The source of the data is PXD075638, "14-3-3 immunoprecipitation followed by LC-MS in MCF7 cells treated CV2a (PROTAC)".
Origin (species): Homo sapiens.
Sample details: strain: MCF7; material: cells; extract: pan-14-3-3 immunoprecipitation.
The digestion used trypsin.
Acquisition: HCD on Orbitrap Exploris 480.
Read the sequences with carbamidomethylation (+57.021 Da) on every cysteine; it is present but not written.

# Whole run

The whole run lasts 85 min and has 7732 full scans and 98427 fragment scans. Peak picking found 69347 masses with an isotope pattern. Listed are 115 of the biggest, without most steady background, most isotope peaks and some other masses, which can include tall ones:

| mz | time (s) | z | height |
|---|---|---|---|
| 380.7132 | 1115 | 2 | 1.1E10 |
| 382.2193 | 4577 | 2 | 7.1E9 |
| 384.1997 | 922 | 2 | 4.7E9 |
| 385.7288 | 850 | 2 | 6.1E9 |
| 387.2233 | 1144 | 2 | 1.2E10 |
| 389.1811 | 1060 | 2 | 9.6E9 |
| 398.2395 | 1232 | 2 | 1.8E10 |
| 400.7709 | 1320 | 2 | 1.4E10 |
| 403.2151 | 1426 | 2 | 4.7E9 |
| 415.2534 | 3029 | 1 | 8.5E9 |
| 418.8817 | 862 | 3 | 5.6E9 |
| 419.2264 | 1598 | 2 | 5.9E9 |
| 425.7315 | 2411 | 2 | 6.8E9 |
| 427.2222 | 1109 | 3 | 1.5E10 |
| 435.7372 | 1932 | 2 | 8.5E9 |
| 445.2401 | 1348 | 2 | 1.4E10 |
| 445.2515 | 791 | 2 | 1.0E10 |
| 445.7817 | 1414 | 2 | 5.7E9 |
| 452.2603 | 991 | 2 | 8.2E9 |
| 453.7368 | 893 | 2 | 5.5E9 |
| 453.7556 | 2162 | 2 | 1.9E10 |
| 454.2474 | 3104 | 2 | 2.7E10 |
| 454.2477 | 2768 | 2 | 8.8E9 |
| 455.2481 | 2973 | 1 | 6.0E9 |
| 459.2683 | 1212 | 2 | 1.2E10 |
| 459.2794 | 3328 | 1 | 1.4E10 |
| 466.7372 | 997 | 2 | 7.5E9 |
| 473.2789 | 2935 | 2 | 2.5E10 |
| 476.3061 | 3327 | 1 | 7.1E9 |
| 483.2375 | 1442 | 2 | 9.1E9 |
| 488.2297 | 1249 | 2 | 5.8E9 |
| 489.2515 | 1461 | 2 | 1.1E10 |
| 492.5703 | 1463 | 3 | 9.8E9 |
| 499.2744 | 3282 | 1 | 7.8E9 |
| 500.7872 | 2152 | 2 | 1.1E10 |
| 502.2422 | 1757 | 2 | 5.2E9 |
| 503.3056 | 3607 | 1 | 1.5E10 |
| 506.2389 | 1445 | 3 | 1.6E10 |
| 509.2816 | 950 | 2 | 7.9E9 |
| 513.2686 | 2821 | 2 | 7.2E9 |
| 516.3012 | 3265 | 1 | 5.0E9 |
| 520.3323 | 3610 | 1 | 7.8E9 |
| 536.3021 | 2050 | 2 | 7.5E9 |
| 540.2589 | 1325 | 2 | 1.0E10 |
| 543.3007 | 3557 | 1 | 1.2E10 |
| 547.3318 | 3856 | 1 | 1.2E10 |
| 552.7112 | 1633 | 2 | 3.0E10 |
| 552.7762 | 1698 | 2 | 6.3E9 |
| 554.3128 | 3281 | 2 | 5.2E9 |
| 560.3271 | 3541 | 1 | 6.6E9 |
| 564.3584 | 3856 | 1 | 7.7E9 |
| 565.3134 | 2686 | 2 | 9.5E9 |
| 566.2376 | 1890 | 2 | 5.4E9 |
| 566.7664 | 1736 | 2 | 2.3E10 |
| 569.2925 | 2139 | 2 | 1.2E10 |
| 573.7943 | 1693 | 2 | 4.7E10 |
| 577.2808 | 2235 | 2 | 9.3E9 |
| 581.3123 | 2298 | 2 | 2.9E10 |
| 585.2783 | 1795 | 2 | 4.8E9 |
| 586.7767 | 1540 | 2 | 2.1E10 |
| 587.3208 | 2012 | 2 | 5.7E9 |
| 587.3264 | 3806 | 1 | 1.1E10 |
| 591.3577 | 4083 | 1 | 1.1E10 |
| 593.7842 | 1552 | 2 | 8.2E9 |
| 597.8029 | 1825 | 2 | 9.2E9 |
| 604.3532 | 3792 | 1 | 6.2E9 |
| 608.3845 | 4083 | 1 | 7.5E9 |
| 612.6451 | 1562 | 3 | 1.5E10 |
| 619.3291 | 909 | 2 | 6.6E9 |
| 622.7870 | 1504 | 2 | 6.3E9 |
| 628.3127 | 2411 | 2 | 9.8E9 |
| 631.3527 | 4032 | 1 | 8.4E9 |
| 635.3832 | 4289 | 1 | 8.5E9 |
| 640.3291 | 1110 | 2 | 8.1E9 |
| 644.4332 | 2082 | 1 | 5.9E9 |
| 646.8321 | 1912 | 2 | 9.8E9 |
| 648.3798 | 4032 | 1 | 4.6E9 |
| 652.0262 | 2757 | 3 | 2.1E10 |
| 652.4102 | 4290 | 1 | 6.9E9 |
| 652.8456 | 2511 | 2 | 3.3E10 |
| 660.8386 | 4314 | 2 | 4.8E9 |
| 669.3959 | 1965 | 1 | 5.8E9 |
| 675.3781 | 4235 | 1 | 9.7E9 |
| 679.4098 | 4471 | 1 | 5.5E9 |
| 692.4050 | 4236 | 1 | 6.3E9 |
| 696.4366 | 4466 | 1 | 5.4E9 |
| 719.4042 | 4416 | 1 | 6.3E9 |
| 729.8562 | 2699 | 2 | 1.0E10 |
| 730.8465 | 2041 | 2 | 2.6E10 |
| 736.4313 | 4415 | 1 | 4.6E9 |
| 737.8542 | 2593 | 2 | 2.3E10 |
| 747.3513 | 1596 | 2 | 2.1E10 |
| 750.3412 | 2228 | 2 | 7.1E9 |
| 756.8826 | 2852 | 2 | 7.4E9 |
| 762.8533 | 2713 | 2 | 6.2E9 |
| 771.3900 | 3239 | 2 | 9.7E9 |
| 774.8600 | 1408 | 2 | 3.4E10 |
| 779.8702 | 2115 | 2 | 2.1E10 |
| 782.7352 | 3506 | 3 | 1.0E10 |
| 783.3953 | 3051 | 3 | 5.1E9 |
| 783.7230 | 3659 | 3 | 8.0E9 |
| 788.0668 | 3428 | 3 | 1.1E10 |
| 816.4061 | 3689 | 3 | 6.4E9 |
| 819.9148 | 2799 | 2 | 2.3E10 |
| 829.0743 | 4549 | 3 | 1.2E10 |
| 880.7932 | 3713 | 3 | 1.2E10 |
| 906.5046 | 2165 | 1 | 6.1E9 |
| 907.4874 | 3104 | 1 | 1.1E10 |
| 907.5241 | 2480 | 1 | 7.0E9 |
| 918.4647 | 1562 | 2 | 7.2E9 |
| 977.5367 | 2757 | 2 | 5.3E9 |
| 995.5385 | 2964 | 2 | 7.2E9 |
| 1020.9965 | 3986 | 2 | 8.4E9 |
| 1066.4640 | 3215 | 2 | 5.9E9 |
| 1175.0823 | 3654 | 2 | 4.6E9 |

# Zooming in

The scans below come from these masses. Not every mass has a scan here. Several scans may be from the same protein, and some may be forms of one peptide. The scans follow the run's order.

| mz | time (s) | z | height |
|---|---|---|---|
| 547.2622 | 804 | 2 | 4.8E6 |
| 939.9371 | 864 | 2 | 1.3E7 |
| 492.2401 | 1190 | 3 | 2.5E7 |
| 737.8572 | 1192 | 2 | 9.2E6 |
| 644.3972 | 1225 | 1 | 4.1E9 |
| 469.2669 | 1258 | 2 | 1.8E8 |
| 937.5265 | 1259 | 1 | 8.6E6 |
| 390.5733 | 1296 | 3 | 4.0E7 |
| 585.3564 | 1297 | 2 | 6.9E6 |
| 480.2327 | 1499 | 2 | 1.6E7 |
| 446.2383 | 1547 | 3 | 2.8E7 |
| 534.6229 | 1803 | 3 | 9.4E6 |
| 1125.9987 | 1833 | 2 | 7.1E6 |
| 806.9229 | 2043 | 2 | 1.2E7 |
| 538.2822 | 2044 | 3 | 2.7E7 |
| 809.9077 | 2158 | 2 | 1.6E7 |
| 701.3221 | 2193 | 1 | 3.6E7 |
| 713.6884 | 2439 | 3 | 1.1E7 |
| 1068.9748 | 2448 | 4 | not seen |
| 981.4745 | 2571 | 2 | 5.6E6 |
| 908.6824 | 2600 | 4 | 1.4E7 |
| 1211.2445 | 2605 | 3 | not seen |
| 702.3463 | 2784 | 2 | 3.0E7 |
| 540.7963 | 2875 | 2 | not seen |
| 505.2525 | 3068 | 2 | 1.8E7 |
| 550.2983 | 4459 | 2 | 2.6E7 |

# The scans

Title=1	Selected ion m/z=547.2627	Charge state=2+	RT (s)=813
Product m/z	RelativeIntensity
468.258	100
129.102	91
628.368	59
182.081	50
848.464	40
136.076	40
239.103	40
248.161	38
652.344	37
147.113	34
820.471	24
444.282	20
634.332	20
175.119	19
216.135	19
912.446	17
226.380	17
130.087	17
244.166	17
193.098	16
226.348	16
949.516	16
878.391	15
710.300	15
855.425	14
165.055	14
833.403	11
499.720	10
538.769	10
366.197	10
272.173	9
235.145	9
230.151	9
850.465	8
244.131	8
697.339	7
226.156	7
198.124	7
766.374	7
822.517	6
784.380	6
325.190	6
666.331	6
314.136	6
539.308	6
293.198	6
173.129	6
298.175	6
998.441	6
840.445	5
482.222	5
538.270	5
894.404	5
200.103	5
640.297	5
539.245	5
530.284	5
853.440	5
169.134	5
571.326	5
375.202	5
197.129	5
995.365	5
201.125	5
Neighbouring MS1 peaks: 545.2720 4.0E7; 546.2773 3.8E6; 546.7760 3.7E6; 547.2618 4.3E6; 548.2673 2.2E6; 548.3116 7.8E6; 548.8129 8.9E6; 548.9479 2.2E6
Best candidate: SKPAPSESAGY [very strong]
Assigned peaks:
182.081	y1
239.103	y2
710.300	y7
878.391	y9
216.135	b2
784.380	b8
855.425	b9
912.446	b10
198.124	b2-H2O
766.374	b8-H2O
314.136	PSE internal
482.222	PAPSE internal
136.076	Y immonium

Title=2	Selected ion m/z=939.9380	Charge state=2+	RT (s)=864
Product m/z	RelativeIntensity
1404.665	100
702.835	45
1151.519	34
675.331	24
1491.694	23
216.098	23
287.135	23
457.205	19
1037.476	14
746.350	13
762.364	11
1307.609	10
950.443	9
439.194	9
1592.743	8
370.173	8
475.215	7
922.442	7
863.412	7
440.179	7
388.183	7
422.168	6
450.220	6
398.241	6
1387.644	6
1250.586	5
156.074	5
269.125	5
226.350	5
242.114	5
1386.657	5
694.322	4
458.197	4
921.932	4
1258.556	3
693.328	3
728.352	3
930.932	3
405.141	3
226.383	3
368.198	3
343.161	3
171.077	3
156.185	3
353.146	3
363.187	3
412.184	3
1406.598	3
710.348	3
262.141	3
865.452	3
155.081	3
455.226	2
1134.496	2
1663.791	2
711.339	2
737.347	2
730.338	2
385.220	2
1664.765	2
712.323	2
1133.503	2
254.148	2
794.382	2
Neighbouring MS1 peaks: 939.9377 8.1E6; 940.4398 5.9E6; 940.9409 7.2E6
Best candidate: TNATSPGVNSSTSPQSTDK [very strong]
Assigned peaks:
262.141	y2
363.187	y3
450.220	y4
675.331	y6
762.364	y7
863.412	y8
950.443	y9
1037.476	y10
1151.519	y11
1250.586	y12
1307.609	y13
1404.665	y14
702.835	y14^2+
1491.694	y15
746.350	y15^2+
1592.743	y16
1663.791	y17
216.098	b2
287.135	b3
388.183	b4
475.215	b5
728.352	b8
1133.503	y11-H2O
1134.496	y11-NH3
1386.657	y14-H2O
1387.644	y14-NH3
694.322	y14-NH3^2+
737.347	y15-H2O^2+
269.125	b3-H2O
370.173	b4-H2O
457.205	b5-H2O
710.348	b8-H2O
711.339	b8-NH3
930.932	precursor-H2O^2+
155.081	PG internal
242.114	SPG internal
254.148	PGV internal
343.161	TSPG internal
455.226	PGVNS internal

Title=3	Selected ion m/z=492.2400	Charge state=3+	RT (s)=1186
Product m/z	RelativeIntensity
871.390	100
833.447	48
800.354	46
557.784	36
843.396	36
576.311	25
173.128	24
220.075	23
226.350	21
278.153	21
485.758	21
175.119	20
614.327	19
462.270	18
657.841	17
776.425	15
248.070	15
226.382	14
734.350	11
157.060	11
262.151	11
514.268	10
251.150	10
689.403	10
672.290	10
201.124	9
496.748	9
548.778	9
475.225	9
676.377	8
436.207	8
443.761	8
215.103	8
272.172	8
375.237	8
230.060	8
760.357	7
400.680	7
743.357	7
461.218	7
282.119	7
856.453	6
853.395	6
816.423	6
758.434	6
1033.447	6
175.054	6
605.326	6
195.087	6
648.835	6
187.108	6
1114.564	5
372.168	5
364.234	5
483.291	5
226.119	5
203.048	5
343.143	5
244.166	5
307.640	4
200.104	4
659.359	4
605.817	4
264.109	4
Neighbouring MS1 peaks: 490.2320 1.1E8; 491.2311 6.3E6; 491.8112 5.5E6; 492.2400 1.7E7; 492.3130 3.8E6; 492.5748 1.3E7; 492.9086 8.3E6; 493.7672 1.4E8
Best candidate: CSISGHGSLNSISR [very strong]
Assigned peaks:
175.119	y1
262.151	y2
375.237	y3
462.270	y4
576.311	y5
776.425	y7
833.447	y8
485.758	y9^2+
514.268	y10^2+
1114.564	y11
557.784	y11^2+
614.327	y12^2+
657.841	y13^2+
248.070	b2
816.423	y8-NH3
548.778	y11-H2O^2+
605.326	y12-H2O^2+
605.817	y12-NH3^2+
648.835	y13-H2O^2+
230.060	b2-H2O
343.143	b3-H2O
220.075	a2
173.128	SI-CO internal
195.087	GH internal
201.124	SI internal
264.109	SGH-H2O internal
282.119	SGH internal

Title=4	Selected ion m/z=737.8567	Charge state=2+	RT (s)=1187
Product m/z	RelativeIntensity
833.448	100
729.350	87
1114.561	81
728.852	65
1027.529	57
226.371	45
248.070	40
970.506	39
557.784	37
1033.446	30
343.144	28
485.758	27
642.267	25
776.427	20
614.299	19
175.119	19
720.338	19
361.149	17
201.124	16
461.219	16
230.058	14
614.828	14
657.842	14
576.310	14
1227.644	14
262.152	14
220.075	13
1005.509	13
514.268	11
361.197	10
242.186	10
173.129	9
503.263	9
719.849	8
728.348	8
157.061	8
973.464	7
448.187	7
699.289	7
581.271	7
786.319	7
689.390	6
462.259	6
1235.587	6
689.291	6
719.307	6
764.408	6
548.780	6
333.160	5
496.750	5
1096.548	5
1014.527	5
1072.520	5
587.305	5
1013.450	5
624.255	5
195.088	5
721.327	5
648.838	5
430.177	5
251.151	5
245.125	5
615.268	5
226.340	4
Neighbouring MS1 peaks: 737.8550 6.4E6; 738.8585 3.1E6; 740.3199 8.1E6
The same neutral mass as scan 3, at another charge and at about the same time. Shared peaks include that scan's y5, y7, y8, y9^2+, y10^2+, y11, y11^2+ and y13^2+.
Best candidate: CSISGHGSLNSISR [very strong]
Assigned peaks:
175.119	y1
262.152	y2
576.310	y5
689.390	y6
776.427	y7
833.448	y8
970.506	y9
485.758	y9^2+
1027.529	y10
514.268	y10^2+
1114.561	y11
557.784	y11^2+
1227.644	y12
657.842	y13^2+
248.070	b2
448.187	b4
642.267	b6
699.289	b7
786.319	b8
1013.450	b10
245.125	y2-NH3
1096.548	y11-H2O
548.780	y11-H2O^2+
648.838	y13-H2O^2+
230.058	b2-H2O
343.144	b3-H2O
430.177	b4-H2O
624.255	b6-H2O
220.075	a2
333.160	a3
728.852	precursor-H2O^2+
729.350	precursor-NH3^2+
173.129	SI-CO internal
195.088	GH internal
201.124	SI internal

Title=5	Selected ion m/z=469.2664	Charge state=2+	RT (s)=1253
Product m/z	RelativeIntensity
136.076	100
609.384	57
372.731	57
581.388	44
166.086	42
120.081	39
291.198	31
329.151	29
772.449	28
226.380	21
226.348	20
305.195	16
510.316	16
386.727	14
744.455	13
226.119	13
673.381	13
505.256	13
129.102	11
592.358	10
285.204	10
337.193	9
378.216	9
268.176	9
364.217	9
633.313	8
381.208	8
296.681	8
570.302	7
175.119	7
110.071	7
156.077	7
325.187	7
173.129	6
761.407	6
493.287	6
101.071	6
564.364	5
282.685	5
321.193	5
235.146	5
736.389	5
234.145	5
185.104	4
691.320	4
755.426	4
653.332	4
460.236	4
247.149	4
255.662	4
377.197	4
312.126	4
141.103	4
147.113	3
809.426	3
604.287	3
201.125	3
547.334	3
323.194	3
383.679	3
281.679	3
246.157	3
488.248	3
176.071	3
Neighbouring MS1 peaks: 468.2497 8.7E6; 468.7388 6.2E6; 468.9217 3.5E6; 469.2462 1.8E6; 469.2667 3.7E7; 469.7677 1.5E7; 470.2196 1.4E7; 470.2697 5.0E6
Best candidate: KRPQVYF [very strong]
Assigned peaks:
166.086	y1
329.151	y2
653.332	y5
809.426	y6
285.204	b2
510.316	b4
255.662	b4^2+
609.384	b5
305.195	b5^2+
772.449	b6
386.727	b6^2+
268.176	b2-NH3
493.287	b4-NH3
247.149	b4-NH3^2+
592.358	b5-NH3
296.681	b5-NH3^2+
755.426	b6-NH3
378.216	b6-NH3^2+
581.388	a5
744.455	a6
226.119	PQ internal
325.187	PQV internal
488.248	PQVY internal
101.071	Q immonium
120.081	F immonium
136.076	Y immonium

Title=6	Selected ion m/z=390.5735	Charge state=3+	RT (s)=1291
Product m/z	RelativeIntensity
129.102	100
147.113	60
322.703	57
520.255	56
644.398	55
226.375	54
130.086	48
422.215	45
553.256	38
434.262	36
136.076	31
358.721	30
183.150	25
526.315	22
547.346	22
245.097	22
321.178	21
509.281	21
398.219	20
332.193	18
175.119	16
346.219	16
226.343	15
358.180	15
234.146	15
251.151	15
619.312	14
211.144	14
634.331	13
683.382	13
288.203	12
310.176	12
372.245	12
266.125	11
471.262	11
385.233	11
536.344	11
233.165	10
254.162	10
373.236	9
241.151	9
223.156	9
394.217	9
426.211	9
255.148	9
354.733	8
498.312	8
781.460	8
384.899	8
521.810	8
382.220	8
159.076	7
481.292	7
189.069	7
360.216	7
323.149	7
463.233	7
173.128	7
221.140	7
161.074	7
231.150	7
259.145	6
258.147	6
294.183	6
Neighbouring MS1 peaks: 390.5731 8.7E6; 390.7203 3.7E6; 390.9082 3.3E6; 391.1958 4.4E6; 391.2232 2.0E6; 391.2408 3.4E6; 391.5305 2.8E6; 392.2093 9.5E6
Best candidate: KFLHPLLSSK [very strong]
Assigned peaks:
147.113	y1
234.146	y2
321.178	y3
434.262	y4
547.346	y5
644.398	y6
322.703	y6^2+
781.460	y7
526.315	b4
129.102	y1-H2O
130.086	y1-NH3
259.145	b2-NH3
255.148	b4-NH3^2+
360.216	b6-NH3^2+
384.899	precursor-NH3^3+
398.219	FLH internal
385.233	precursor-NH3^3+ isotope

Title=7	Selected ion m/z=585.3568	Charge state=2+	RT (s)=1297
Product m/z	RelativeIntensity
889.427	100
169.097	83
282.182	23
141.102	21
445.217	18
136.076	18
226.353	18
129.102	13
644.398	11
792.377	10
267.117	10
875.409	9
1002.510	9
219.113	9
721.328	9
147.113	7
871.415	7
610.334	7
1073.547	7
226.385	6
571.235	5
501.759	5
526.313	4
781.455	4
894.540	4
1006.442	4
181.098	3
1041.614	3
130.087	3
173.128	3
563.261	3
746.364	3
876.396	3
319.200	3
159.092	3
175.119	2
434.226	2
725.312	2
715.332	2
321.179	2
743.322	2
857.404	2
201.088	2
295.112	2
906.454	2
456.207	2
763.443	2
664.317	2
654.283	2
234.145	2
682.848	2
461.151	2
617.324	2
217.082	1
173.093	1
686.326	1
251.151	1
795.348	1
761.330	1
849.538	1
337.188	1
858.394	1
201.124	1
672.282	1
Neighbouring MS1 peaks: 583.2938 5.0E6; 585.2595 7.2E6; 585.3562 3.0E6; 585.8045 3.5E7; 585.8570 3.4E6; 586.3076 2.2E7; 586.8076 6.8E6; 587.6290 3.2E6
The same neutral mass as scan 6, in a different charge state and at about the same time. Recurring here: that scan's b4, y1, y2, y3, y6 and y7.
Best candidate: KFLHPLLSSK [strong]
Assigned peaks:
147.113	y1
234.145	y2
321.179	y3
644.398	y6
781.455	y7
894.540	y8
1041.614	y9
526.313	b4
849.538	b7
129.102	y1-H2O
130.087	y1-NH3
763.443	y7-H2O

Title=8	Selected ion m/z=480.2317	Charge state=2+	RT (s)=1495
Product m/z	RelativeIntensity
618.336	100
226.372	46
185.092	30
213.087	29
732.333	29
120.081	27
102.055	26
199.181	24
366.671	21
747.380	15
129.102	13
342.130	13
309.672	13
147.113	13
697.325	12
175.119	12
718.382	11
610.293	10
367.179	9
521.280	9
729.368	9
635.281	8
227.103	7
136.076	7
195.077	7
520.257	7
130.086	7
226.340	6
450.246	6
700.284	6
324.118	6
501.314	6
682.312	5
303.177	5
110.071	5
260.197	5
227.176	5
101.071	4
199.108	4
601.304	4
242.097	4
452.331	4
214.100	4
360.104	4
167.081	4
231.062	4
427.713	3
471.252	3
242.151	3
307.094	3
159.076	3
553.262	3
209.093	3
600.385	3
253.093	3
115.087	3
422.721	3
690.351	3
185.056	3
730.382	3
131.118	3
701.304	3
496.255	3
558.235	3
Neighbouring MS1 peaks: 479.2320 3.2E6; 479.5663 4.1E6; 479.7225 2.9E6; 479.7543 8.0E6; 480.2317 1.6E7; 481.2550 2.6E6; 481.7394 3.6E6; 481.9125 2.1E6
Best candidate: DPEPAFQR [very strong]
Assigned peaks:
175.119	y1
303.177	y2
450.246	y3
521.280	y4
618.336	y5
309.672	y5^2+
747.380	y6
422.721	y7^2+
213.087	b2
342.130	b3
601.304	y5-NH3
729.368	y6-H2O
195.077	b2-H2O
324.118	b3-H2O
185.092	a2
199.108	PE-CO internal
209.093	PE-H2O internal
227.103	PE internal
101.071	Q immonium
102.055	E immonium
120.081	F immonium

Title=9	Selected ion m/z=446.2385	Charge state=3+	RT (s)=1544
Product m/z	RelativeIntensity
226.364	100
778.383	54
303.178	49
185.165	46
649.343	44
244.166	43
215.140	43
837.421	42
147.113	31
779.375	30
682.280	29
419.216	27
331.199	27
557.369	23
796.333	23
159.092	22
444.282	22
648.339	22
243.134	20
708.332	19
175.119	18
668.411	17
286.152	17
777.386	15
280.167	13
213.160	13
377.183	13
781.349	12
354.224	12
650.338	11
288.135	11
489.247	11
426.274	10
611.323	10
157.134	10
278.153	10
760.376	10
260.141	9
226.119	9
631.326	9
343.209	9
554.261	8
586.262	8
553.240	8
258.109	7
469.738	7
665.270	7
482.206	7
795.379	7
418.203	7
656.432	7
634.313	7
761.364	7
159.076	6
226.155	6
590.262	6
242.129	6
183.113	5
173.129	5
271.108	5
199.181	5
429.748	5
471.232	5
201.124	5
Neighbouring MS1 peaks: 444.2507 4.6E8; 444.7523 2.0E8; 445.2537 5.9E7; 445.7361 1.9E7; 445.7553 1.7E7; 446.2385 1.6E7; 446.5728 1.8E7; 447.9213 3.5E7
Best candidate: LVWTPEHAQAGK [strong]
Assigned peaks:
147.113	y1
611.323	y6
837.421	y8
419.216	y8^2+
469.738	y9^2+
213.160	b2
554.261	y10-NH3^2+
185.165	a2
159.092	W immonium

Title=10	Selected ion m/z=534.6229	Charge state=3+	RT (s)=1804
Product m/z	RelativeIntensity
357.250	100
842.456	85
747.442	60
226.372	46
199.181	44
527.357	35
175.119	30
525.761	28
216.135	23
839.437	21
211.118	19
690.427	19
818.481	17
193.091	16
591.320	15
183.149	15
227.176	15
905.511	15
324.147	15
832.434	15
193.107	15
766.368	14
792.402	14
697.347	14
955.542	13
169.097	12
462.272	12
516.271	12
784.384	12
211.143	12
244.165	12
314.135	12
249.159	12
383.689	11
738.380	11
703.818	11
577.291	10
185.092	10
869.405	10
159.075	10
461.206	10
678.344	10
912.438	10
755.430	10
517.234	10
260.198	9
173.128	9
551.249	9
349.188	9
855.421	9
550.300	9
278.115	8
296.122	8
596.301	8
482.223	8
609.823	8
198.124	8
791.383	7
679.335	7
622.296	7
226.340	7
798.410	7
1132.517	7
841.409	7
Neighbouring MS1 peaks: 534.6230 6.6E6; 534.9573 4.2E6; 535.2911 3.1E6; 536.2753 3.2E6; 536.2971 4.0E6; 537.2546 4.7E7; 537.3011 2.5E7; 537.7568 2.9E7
Against scan 1, the neutral mass is about 508.34 Da heavier. The peaks in common include scan 1's b2, b8, b9 and b10. Moved by the same mass: scan 1's y1 to 690.427 (y6 here), y2 to 747.442 (y7 here).
Best candidate: SKPAPSESAGYGIPLK [very strong]
Assigned peaks:
260.198	y2
357.250	y3
527.357	y5
690.427	y6
747.442	y7
818.481	y8
905.511	y9
609.823	y12^2+
216.135	b2
697.347	b7
784.384	b8
855.421	b9
912.438	b10
1132.517	b12
198.124	b2-H2O
550.300	b6-H2O
679.335	b7-H2O
766.368	b8-H2O
383.689	b8-H2O^2+
278.115	GYG internal
296.122	PSE-H2O internal
314.135	PSE internal
482.223	PAPSE internal

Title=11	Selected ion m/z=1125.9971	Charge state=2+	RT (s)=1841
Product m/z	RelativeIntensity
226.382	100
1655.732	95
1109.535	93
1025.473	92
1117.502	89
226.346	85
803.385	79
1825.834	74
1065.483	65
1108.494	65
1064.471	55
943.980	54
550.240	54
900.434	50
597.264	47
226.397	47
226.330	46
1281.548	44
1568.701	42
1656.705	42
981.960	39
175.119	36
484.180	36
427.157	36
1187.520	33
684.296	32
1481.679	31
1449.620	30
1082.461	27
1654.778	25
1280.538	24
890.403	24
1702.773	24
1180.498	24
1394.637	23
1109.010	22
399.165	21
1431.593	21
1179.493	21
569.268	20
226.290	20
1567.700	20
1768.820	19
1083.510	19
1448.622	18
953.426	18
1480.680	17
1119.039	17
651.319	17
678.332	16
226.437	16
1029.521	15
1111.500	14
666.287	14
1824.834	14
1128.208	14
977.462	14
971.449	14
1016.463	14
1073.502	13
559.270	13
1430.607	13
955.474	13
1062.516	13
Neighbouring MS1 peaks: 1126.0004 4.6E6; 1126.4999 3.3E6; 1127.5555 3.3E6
Best candidate: SDSHGLSSSLTDSSSPGVGASCR [very strong]
Assigned peaks:
175.119	y1
550.240	y5
803.385	y8
890.403	y9
977.462	y10
1064.471	y11
1179.493	y12
1280.538	y13
1480.680	y15
1567.700	y16
1824.834	y19
1082.461	y22^2+
427.157	b4
484.180	b5
597.264	b6
684.296	b7
971.449	b10
1187.520	b12
1448.622	b15
1016.463	y21-NH3^2+
666.287	b7-H2O
953.426	b10-H2O
1430.607	b15-H2O
399.165	a4
569.268	a6
1117.502	precursor-NH3^2+
1065.483	y11 isotope
1180.498	y12 isotope
1449.620	b15 isotope

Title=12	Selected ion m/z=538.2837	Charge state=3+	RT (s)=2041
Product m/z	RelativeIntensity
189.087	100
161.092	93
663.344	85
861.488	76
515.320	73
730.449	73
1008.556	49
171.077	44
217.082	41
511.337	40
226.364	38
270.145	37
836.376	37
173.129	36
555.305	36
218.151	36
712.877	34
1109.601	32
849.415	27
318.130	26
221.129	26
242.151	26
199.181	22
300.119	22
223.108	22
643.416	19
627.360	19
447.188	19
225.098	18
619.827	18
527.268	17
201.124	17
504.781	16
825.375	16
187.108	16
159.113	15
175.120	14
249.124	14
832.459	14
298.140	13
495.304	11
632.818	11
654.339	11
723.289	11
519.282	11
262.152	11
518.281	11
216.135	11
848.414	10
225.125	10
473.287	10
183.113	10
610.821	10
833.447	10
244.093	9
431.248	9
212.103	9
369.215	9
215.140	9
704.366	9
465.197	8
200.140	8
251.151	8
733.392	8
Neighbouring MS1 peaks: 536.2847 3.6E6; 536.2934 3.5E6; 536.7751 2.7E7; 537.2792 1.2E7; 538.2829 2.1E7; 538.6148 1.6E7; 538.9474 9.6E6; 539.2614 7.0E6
Best candidate: STVSETFMSKPSIAK [strong]
Assigned peaks:
218.151	y2
515.320	y5
643.416	y6
730.449	y7
861.488	y8
431.248	y8^2+
1008.556	y9
504.781	y9^2+
1109.601	y10
555.305	y10^2+
619.827	y11^2+
663.344	y12^2+
712.877	y13^2+
189.087	b2
200.140	y2-H2O
201.124	y2-NH3
610.821	y11-H2O^2+
654.339	y12-H2O^2+
704.366	y13-NH3^2+
171.077	b2-H2O
270.145	b3-H2O
161.092	a2
159.113	VS-CO internal
187.108	VS internal
216.135	SK internal
217.082	SE internal
221.129	TF-CO internal
249.124	TF internal
300.119	SET-H2O internal
318.130	SET internal
369.215	PSIA internal
465.197	SETF internal

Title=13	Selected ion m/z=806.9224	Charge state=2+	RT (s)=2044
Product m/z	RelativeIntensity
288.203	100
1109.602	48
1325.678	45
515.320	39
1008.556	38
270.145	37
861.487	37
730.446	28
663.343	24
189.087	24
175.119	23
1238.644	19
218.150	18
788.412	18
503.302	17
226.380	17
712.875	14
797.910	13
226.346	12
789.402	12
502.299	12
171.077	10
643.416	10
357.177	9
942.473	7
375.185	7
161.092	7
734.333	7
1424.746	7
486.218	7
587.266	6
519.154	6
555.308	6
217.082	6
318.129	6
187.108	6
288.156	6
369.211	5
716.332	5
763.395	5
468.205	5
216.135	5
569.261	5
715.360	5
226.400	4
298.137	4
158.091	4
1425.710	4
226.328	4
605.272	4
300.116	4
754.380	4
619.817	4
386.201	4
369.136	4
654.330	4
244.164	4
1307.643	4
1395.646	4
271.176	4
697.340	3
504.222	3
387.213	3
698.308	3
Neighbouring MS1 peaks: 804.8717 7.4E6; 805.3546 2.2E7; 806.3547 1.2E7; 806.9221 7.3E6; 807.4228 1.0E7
The same neutral mass as scan 12, at another charge and at about the same time. Shared peaks include scan 12's y6, y7, y8, y9, y10, y10^2+, y12^2+ and y13^2+.
Best candidate: STVSETFMSKPSIAK [strong]
Assigned peaks:
218.150	y2
515.320	y5
643.416	y6
730.446	y7
861.487	y8
1008.556	y9
1109.602	y10
555.308	y10^2+
1238.644	y11
1325.678	y12
663.343	y12^2+
1424.746	y13
712.875	y13^2+
763.395	y14^2+
189.087	b2
288.156	b3
375.185	b4
171.077	b2-H2O
270.145	b3-H2O
357.177	b4-H2O
486.218	b5-H2O
587.266	b6-H2O
734.333	b7-H2O
161.092	a2
797.910	precursor-H2O^2+
187.108	VS internal
216.135	SK internal
217.082	SE internal
318.129	SET internal
369.211	PSIA internal

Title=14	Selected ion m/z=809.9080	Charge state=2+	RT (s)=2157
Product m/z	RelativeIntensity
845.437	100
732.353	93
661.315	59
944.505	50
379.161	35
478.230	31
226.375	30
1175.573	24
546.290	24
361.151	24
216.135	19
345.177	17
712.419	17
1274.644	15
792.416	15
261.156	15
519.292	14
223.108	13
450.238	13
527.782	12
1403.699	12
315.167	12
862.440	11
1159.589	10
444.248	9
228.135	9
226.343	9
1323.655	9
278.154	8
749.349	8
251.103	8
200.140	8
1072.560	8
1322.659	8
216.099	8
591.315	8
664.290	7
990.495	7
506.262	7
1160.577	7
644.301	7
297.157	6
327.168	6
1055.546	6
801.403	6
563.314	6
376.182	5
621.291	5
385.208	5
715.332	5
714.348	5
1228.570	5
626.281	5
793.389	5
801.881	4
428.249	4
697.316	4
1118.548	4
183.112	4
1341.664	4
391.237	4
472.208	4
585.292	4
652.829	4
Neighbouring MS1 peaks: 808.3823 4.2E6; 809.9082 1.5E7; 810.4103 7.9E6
Best candidate: SKEVGQQLQDDLMK [very strong]
Assigned peaks:
278.154	y2
391.237	y3
506.262	y4
621.291	y5
749.349	y6
862.440	y7
990.495	y8
1118.548	y9
1175.573	y10
1274.644	y11
1403.699	y12
216.135	b2
345.177	b3
444.248	b4
1228.570	b11
1341.664	b12
327.168	b3-H2O
1323.655	b12-H2O
801.403	precursor-NH3^2+

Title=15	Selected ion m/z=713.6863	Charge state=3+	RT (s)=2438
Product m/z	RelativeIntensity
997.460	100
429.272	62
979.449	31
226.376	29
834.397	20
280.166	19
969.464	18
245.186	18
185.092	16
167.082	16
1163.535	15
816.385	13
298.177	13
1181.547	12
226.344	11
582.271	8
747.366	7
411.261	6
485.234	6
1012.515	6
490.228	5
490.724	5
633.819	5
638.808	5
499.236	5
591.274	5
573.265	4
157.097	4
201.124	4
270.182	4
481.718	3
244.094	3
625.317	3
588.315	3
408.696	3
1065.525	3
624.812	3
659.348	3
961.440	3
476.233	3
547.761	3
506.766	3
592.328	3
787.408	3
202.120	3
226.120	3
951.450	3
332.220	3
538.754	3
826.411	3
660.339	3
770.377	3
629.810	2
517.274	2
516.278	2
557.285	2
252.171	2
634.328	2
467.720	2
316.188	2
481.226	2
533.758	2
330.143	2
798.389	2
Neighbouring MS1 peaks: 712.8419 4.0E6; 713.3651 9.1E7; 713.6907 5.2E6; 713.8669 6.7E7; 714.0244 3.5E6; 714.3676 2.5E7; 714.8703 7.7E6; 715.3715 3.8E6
Best candidate: no reliable match

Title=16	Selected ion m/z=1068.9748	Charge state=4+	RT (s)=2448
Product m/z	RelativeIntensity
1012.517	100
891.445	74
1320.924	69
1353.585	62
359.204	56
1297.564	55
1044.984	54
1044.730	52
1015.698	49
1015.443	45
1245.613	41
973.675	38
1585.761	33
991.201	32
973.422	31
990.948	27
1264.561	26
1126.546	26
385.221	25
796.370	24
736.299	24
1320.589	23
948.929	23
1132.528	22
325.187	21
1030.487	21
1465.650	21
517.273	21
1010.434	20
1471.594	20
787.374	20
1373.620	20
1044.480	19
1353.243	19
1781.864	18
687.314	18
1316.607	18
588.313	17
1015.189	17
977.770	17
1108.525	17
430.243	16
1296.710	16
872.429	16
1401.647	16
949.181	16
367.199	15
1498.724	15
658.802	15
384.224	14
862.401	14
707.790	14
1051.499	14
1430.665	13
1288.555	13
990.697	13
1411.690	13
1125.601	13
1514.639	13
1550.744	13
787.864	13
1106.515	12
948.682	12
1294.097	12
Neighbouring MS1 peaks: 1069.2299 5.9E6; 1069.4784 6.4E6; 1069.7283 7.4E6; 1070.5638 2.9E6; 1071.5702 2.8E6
Best candidate: SKPAPSESAGYGIPLKDGDEKTDEEAEGPYS(ph)DNEMLTHK [weak]
Assigned peaks:
385.221	y3
872.429	y7
707.790	y11^2+
1471.594	y12
736.299	y12^2+
1514.639	y26^2+
1353.243	y37^3+
1015.189	y37^4+
384.224	b4
1132.528	b12
1245.613	b13
1401.647	b27^2+
1316.607	y11-H3PO4
658.802	y11-H3PO4^2+
1373.620	y12-H3PO4
687.314	y12-H3PO4^2+
1465.650	y26-H3PO4^2+
367.199	b4-NH3
1044.480	precursor-H3PO4^4+
1015.443	y37^4+ isotope
1015.698	y37^4+ 2nd isotope
1044.730	precursor-H3PO4^4+ isotope
1044.984	precursor-H3PO4^4+ 2nd isotope
1353.585	y37^3+ isotope

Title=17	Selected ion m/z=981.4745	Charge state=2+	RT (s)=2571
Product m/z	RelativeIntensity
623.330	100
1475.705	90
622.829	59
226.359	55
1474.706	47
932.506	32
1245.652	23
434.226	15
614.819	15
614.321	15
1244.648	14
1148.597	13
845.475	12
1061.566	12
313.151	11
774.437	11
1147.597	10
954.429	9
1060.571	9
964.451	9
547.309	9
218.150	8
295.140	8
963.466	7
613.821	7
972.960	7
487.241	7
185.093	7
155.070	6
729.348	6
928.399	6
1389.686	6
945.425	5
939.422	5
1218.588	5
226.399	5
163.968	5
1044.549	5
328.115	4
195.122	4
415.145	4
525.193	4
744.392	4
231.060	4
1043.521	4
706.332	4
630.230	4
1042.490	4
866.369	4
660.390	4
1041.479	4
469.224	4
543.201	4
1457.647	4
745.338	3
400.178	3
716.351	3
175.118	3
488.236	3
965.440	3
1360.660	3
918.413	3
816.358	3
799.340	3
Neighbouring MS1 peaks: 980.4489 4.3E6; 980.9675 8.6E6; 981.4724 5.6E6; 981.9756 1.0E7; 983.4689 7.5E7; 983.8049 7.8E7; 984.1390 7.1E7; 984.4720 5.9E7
Best candidate: no confident match

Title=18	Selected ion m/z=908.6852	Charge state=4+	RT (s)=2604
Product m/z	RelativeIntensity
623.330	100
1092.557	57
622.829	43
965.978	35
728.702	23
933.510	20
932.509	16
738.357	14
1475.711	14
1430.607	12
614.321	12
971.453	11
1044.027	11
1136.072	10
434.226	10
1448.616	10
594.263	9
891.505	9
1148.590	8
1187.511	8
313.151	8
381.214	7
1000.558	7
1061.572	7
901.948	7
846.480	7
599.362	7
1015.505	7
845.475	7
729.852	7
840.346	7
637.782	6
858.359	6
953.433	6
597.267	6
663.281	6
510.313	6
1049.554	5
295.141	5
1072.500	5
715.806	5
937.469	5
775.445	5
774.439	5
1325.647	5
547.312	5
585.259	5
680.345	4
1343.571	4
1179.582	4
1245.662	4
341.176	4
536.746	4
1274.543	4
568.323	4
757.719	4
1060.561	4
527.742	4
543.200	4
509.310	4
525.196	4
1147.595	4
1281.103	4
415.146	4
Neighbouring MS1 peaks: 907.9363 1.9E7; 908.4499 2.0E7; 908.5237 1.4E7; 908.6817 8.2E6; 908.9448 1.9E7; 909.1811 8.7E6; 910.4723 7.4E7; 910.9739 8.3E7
Relative to scan 11, this peptide measures about 1380.73 Da heavier. Shared peaks include scan 11's b6, b10, b12 and b15.
Best candidate: SDSHGLSSSLTDSSSPGVGASCRPSSQPIMSQSLPK [strong]
Assigned peaks:
1000.558	y9
901.948	y16^2+
937.469	y17^2+
965.978	y18^2+
1015.505	y19^2+
1044.027	y20^2+
1092.557	y21^2+
728.702	y21^3+
1136.072	y22^2+
757.719	y22^3+
1179.582	y23^2+
597.267	b6
858.359	b9
971.453	b10
1072.500	b11
536.746	b11^2+
1187.511	b12
594.263	b12^2+
1274.543	b13
637.782	b13^2+
1448.616	b15
840.346	b9-H2O
953.433	b10-H2O
527.742	b11-H2O^2+
585.259	b12-H2O^2+
1343.571	b14-H2O
1430.607	b15-H2O
715.806	b15-H2O^2+
295.141	SQP-H2O internal
313.151	SQP internal

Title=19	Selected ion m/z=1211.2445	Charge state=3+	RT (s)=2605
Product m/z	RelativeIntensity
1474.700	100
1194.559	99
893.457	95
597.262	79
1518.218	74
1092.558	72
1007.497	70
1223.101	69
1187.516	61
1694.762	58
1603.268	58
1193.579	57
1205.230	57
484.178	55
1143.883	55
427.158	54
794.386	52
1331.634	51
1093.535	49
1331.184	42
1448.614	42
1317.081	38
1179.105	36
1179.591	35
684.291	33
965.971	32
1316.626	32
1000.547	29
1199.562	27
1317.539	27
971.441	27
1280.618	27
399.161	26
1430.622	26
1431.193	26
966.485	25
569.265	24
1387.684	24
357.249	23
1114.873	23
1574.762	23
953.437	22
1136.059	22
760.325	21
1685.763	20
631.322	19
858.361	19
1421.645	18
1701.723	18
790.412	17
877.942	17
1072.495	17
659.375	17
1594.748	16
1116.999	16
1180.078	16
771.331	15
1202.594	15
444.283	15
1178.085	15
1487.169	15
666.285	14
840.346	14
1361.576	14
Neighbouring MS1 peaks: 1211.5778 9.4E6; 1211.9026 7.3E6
Same neutral mass as scan 18, at another charge and at about the same time. Shared peaks include scan 18's b11, b12, b15, y9, y18^2+, y21^2+, y22^2+ and y23^2+.
Best candidate: SDSHGLSSSLTDSSSPGVGASCRPSSQPIMSQSLPK [strong]
Assigned peaks:
357.249	y3
444.283	y4
659.375	y6
790.412	y7
1000.547	y9
965.971	y18^2+
1092.558	y21^2+
1136.059	y22^2+
1179.591	y23^2+
1223.101	y24^2+
1280.618	y25^2+
1387.684	y27^2+
1431.193	y28^2+
1474.700	y29^2+
1518.218	y30^2+
1574.762	y31^2+
1603.268	y32^2+
1114.873	y33^3+
1143.883	y34^3+
427.158	b4
484.178	b5
597.262	b6
684.291	b7
771.331	b8
858.361	b9
971.441	b10
1072.495	b11
1187.516	b12
1361.576	b14
1448.614	b15
1701.723	b18
1116.999	b23^2+
1421.645	b29^2+
1487.169	b30^2+
1694.762	b34^2+
1594.748	y32-NH3^2+
666.285	b7-H2O
840.346	b9-H2O
953.437	b10-H2O
1430.622	b15-H2O
1685.763	b34-H2O^2+
399.161	a4
569.265	a6
1205.230	precursor-H2O^3+

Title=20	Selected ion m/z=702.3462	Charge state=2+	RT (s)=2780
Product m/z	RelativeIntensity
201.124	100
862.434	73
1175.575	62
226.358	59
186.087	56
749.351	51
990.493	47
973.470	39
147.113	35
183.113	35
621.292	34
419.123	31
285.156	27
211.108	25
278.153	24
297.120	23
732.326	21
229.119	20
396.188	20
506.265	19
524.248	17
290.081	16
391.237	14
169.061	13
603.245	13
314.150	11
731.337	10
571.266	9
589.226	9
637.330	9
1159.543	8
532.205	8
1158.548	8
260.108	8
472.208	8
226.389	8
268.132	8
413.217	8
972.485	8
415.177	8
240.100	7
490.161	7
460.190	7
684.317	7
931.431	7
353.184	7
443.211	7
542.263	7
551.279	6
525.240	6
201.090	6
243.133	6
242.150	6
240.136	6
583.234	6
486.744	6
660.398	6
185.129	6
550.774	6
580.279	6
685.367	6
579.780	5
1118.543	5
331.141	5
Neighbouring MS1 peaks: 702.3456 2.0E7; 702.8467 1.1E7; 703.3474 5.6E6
Relative to scan 14, the neutral mass is about 215.12 Da lighter. The peaks in common include scan 14's y3, y4, y5, y6, y7, y8, y9 and y10. Moved by the same mass: that scan's b4 to 229.119 (b2 here).
Best candidate: EVGQQLQDDLMK [very strong]
Assigned peaks:
147.113	y1
278.153	y2
391.237	y3
506.265	y4
621.292	y5
749.351	y6
862.434	y7
990.493	y8
1118.543	y9
1175.575	y10
229.119	b2
731.337	y6-H2O
732.326	y6-NH3
972.485	y8-H2O
973.470	y8-NH3
486.744	y8-H2O^2+
550.774	y9-H2O^2+
1158.548	y10-NH3
579.780	y10-NH3^2+
211.108	b2-H2O
268.132	b3-H2O
396.188	b4-H2O
524.248	b5-H2O
637.330	b6-H2O
201.124	a2
186.087	GQ internal
242.150	QL internal
285.156	VGQ internal
413.217	VGQQ internal
472.208	LQDD internal
551.279	y9-H2O^2+ isotope
580.279	y10-NH3^2+ isotope
1159.543	y10-NH3 isotope

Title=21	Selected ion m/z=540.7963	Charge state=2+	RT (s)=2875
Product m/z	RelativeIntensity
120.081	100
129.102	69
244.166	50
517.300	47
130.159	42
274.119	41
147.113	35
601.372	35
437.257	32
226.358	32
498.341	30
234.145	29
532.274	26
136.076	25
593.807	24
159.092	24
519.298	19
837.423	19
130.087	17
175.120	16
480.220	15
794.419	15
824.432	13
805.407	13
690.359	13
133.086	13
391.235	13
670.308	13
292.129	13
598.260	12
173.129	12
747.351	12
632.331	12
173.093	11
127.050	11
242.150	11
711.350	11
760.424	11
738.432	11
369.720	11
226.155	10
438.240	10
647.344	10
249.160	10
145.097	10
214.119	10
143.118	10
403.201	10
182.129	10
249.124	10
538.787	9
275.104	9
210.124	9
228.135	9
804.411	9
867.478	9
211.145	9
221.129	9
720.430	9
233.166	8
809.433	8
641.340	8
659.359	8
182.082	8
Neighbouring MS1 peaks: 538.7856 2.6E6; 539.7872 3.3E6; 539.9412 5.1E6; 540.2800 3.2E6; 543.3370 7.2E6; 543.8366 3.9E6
Best candidate: (carb)-GLEHPLFPK [moderate]
Assigned peaks:
147.113	y1
244.166	y2
391.235	y3
601.372	y5
738.432	y6
369.720	y6^2+
867.478	y7
214.119	b2
480.220	b4
690.359	b6
837.423	b7
129.102	y1-H2O
130.087	y1-NH3
226.155	y2-H2O
809.433	a7
120.081	F immonium

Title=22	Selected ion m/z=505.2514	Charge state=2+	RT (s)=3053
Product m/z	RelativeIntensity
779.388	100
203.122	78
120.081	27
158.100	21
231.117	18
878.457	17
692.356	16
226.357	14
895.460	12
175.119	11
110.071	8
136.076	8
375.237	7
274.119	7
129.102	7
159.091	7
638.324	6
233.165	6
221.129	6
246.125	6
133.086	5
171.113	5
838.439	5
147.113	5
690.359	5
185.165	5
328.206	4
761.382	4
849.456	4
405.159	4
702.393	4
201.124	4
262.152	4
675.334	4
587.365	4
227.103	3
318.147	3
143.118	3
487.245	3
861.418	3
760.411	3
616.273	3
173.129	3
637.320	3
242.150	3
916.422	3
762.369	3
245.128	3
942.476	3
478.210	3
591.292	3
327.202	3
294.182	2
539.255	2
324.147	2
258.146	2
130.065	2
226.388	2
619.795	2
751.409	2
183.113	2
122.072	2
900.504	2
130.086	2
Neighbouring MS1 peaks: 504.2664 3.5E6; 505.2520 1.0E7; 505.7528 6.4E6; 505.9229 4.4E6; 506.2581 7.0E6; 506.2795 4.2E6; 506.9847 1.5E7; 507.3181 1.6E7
Best candidate: MVSWMISR [very strong]
Assigned peaks:
175.119	y1
262.152	y2
375.237	y3
692.356	y5
779.388	y6
878.457	y7
231.117	b2
318.147	b3
245.128	y2-NH3
675.334	y5-NH3
761.382	y6-H2O
203.122	a2
173.129	IS-CO internal
183.113	IS-H2O internal
201.124	IS internal
246.125	SW-CO internal
274.119	SW internal
405.159	SWM internal
159.091	W immonium

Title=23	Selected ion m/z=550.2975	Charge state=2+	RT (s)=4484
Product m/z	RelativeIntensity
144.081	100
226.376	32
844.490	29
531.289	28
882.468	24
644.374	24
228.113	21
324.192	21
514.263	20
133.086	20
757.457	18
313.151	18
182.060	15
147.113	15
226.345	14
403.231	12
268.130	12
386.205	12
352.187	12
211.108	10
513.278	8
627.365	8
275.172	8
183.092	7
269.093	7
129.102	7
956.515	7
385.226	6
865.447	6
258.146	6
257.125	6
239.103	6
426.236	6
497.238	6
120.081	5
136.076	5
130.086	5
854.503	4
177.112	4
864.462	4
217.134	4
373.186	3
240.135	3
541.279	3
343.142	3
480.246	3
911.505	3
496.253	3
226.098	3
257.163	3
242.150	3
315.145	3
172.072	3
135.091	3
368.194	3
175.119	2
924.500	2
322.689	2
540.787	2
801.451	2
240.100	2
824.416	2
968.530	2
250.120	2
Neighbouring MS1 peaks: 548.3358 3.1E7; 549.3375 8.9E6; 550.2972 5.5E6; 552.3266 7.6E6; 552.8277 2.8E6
Best candidate: no peptide assigned

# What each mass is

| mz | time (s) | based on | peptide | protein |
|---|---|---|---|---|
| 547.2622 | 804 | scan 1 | SKPAPSESAGY | REEP3 |
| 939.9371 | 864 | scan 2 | TNATSPGVNSSTSPQSTDK | SRGAP2 |
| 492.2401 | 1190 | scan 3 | CSISGHGSLNSISR | SRGAP2 |
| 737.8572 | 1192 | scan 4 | CSISGHGSLNSISR | SRGAP2 |
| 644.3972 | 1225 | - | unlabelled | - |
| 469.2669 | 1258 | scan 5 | KRPQVYF | REEP3 |
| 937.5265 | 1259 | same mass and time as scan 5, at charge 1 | KRPQVYF | REEP3 |
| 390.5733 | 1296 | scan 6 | KFLHPLLSSK | REEP3 |
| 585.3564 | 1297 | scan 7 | KFLHPLLSSK | REEP3 |
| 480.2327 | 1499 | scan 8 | DPEPAFQR | SRGAP2 |
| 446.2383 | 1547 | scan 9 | LVWTPEHAQAGK | TRAPPC14 |
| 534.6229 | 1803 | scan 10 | SKPAPSESAGYGIPLK | REEP3 |
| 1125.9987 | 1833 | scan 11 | SDSHGLSSSLTDSSSPGVGASCR | SRGAP2 |
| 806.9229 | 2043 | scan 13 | STVSETFMSKPSIAK | SRGAP2 (or a close relative) |
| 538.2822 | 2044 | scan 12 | STVSETFMSKPSIAK | SRGAP2 (or a close relative) |
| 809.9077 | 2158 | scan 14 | SKEVGQQLQDDLMK | SRGAP2 (or a close relative) |
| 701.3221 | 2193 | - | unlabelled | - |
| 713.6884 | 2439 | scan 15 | unlabelled | - |
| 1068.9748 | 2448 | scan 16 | SKPAPSESAGYGIPLKDGDEKTDEEAEGPYS(ph)DNEMLTHK (uncertain) | REEP3, if the peptide is right |
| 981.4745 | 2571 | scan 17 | unlabelled | - |
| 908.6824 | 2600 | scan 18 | SDSHGLSSSLTDSSSPGVGASCRPSSQPIMSQSLPK | SRGAP2 |
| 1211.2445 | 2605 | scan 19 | SDSHGLSSSLTDSSSPGVGASCRPSSQPIMSQSLPK | SRGAP2 |
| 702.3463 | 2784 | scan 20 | EVGQQLQDDLMK | SRGAP2 (or a close relative) |
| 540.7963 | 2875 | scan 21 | (carb)-GLEHPLFPK (uncertain) | SRGAP2, if the peptide is right |
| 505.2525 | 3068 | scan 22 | MVSWMISR | REEP3 |
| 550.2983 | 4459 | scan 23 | unlabelled | - |

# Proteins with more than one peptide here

- Scans 1, 5, 6, 7, 10 and 22: 5 peptides of Receptor expression-enhancing protein 3 (REEP3, Q6NUK4). These scans cover residues 1-8, 90-99, 180-195 and 249-255 of its 255 residues. Scan 16 may belong here too.
- Scans 2, 3, 4, 8, 11, 12, 13, 14, 18, 19 and 20: 8 peptides of SLIT-ROBO Rho GTPase-activating protein 2 (SRGAP2, O75044). These scans cover residues 142-155, 424-438, 852-887, 893-906, 1003-1010 and 1049-1067 of its 1071 residues. 3 of the peptides could also come from a close relative. Scan 21 may belong here too.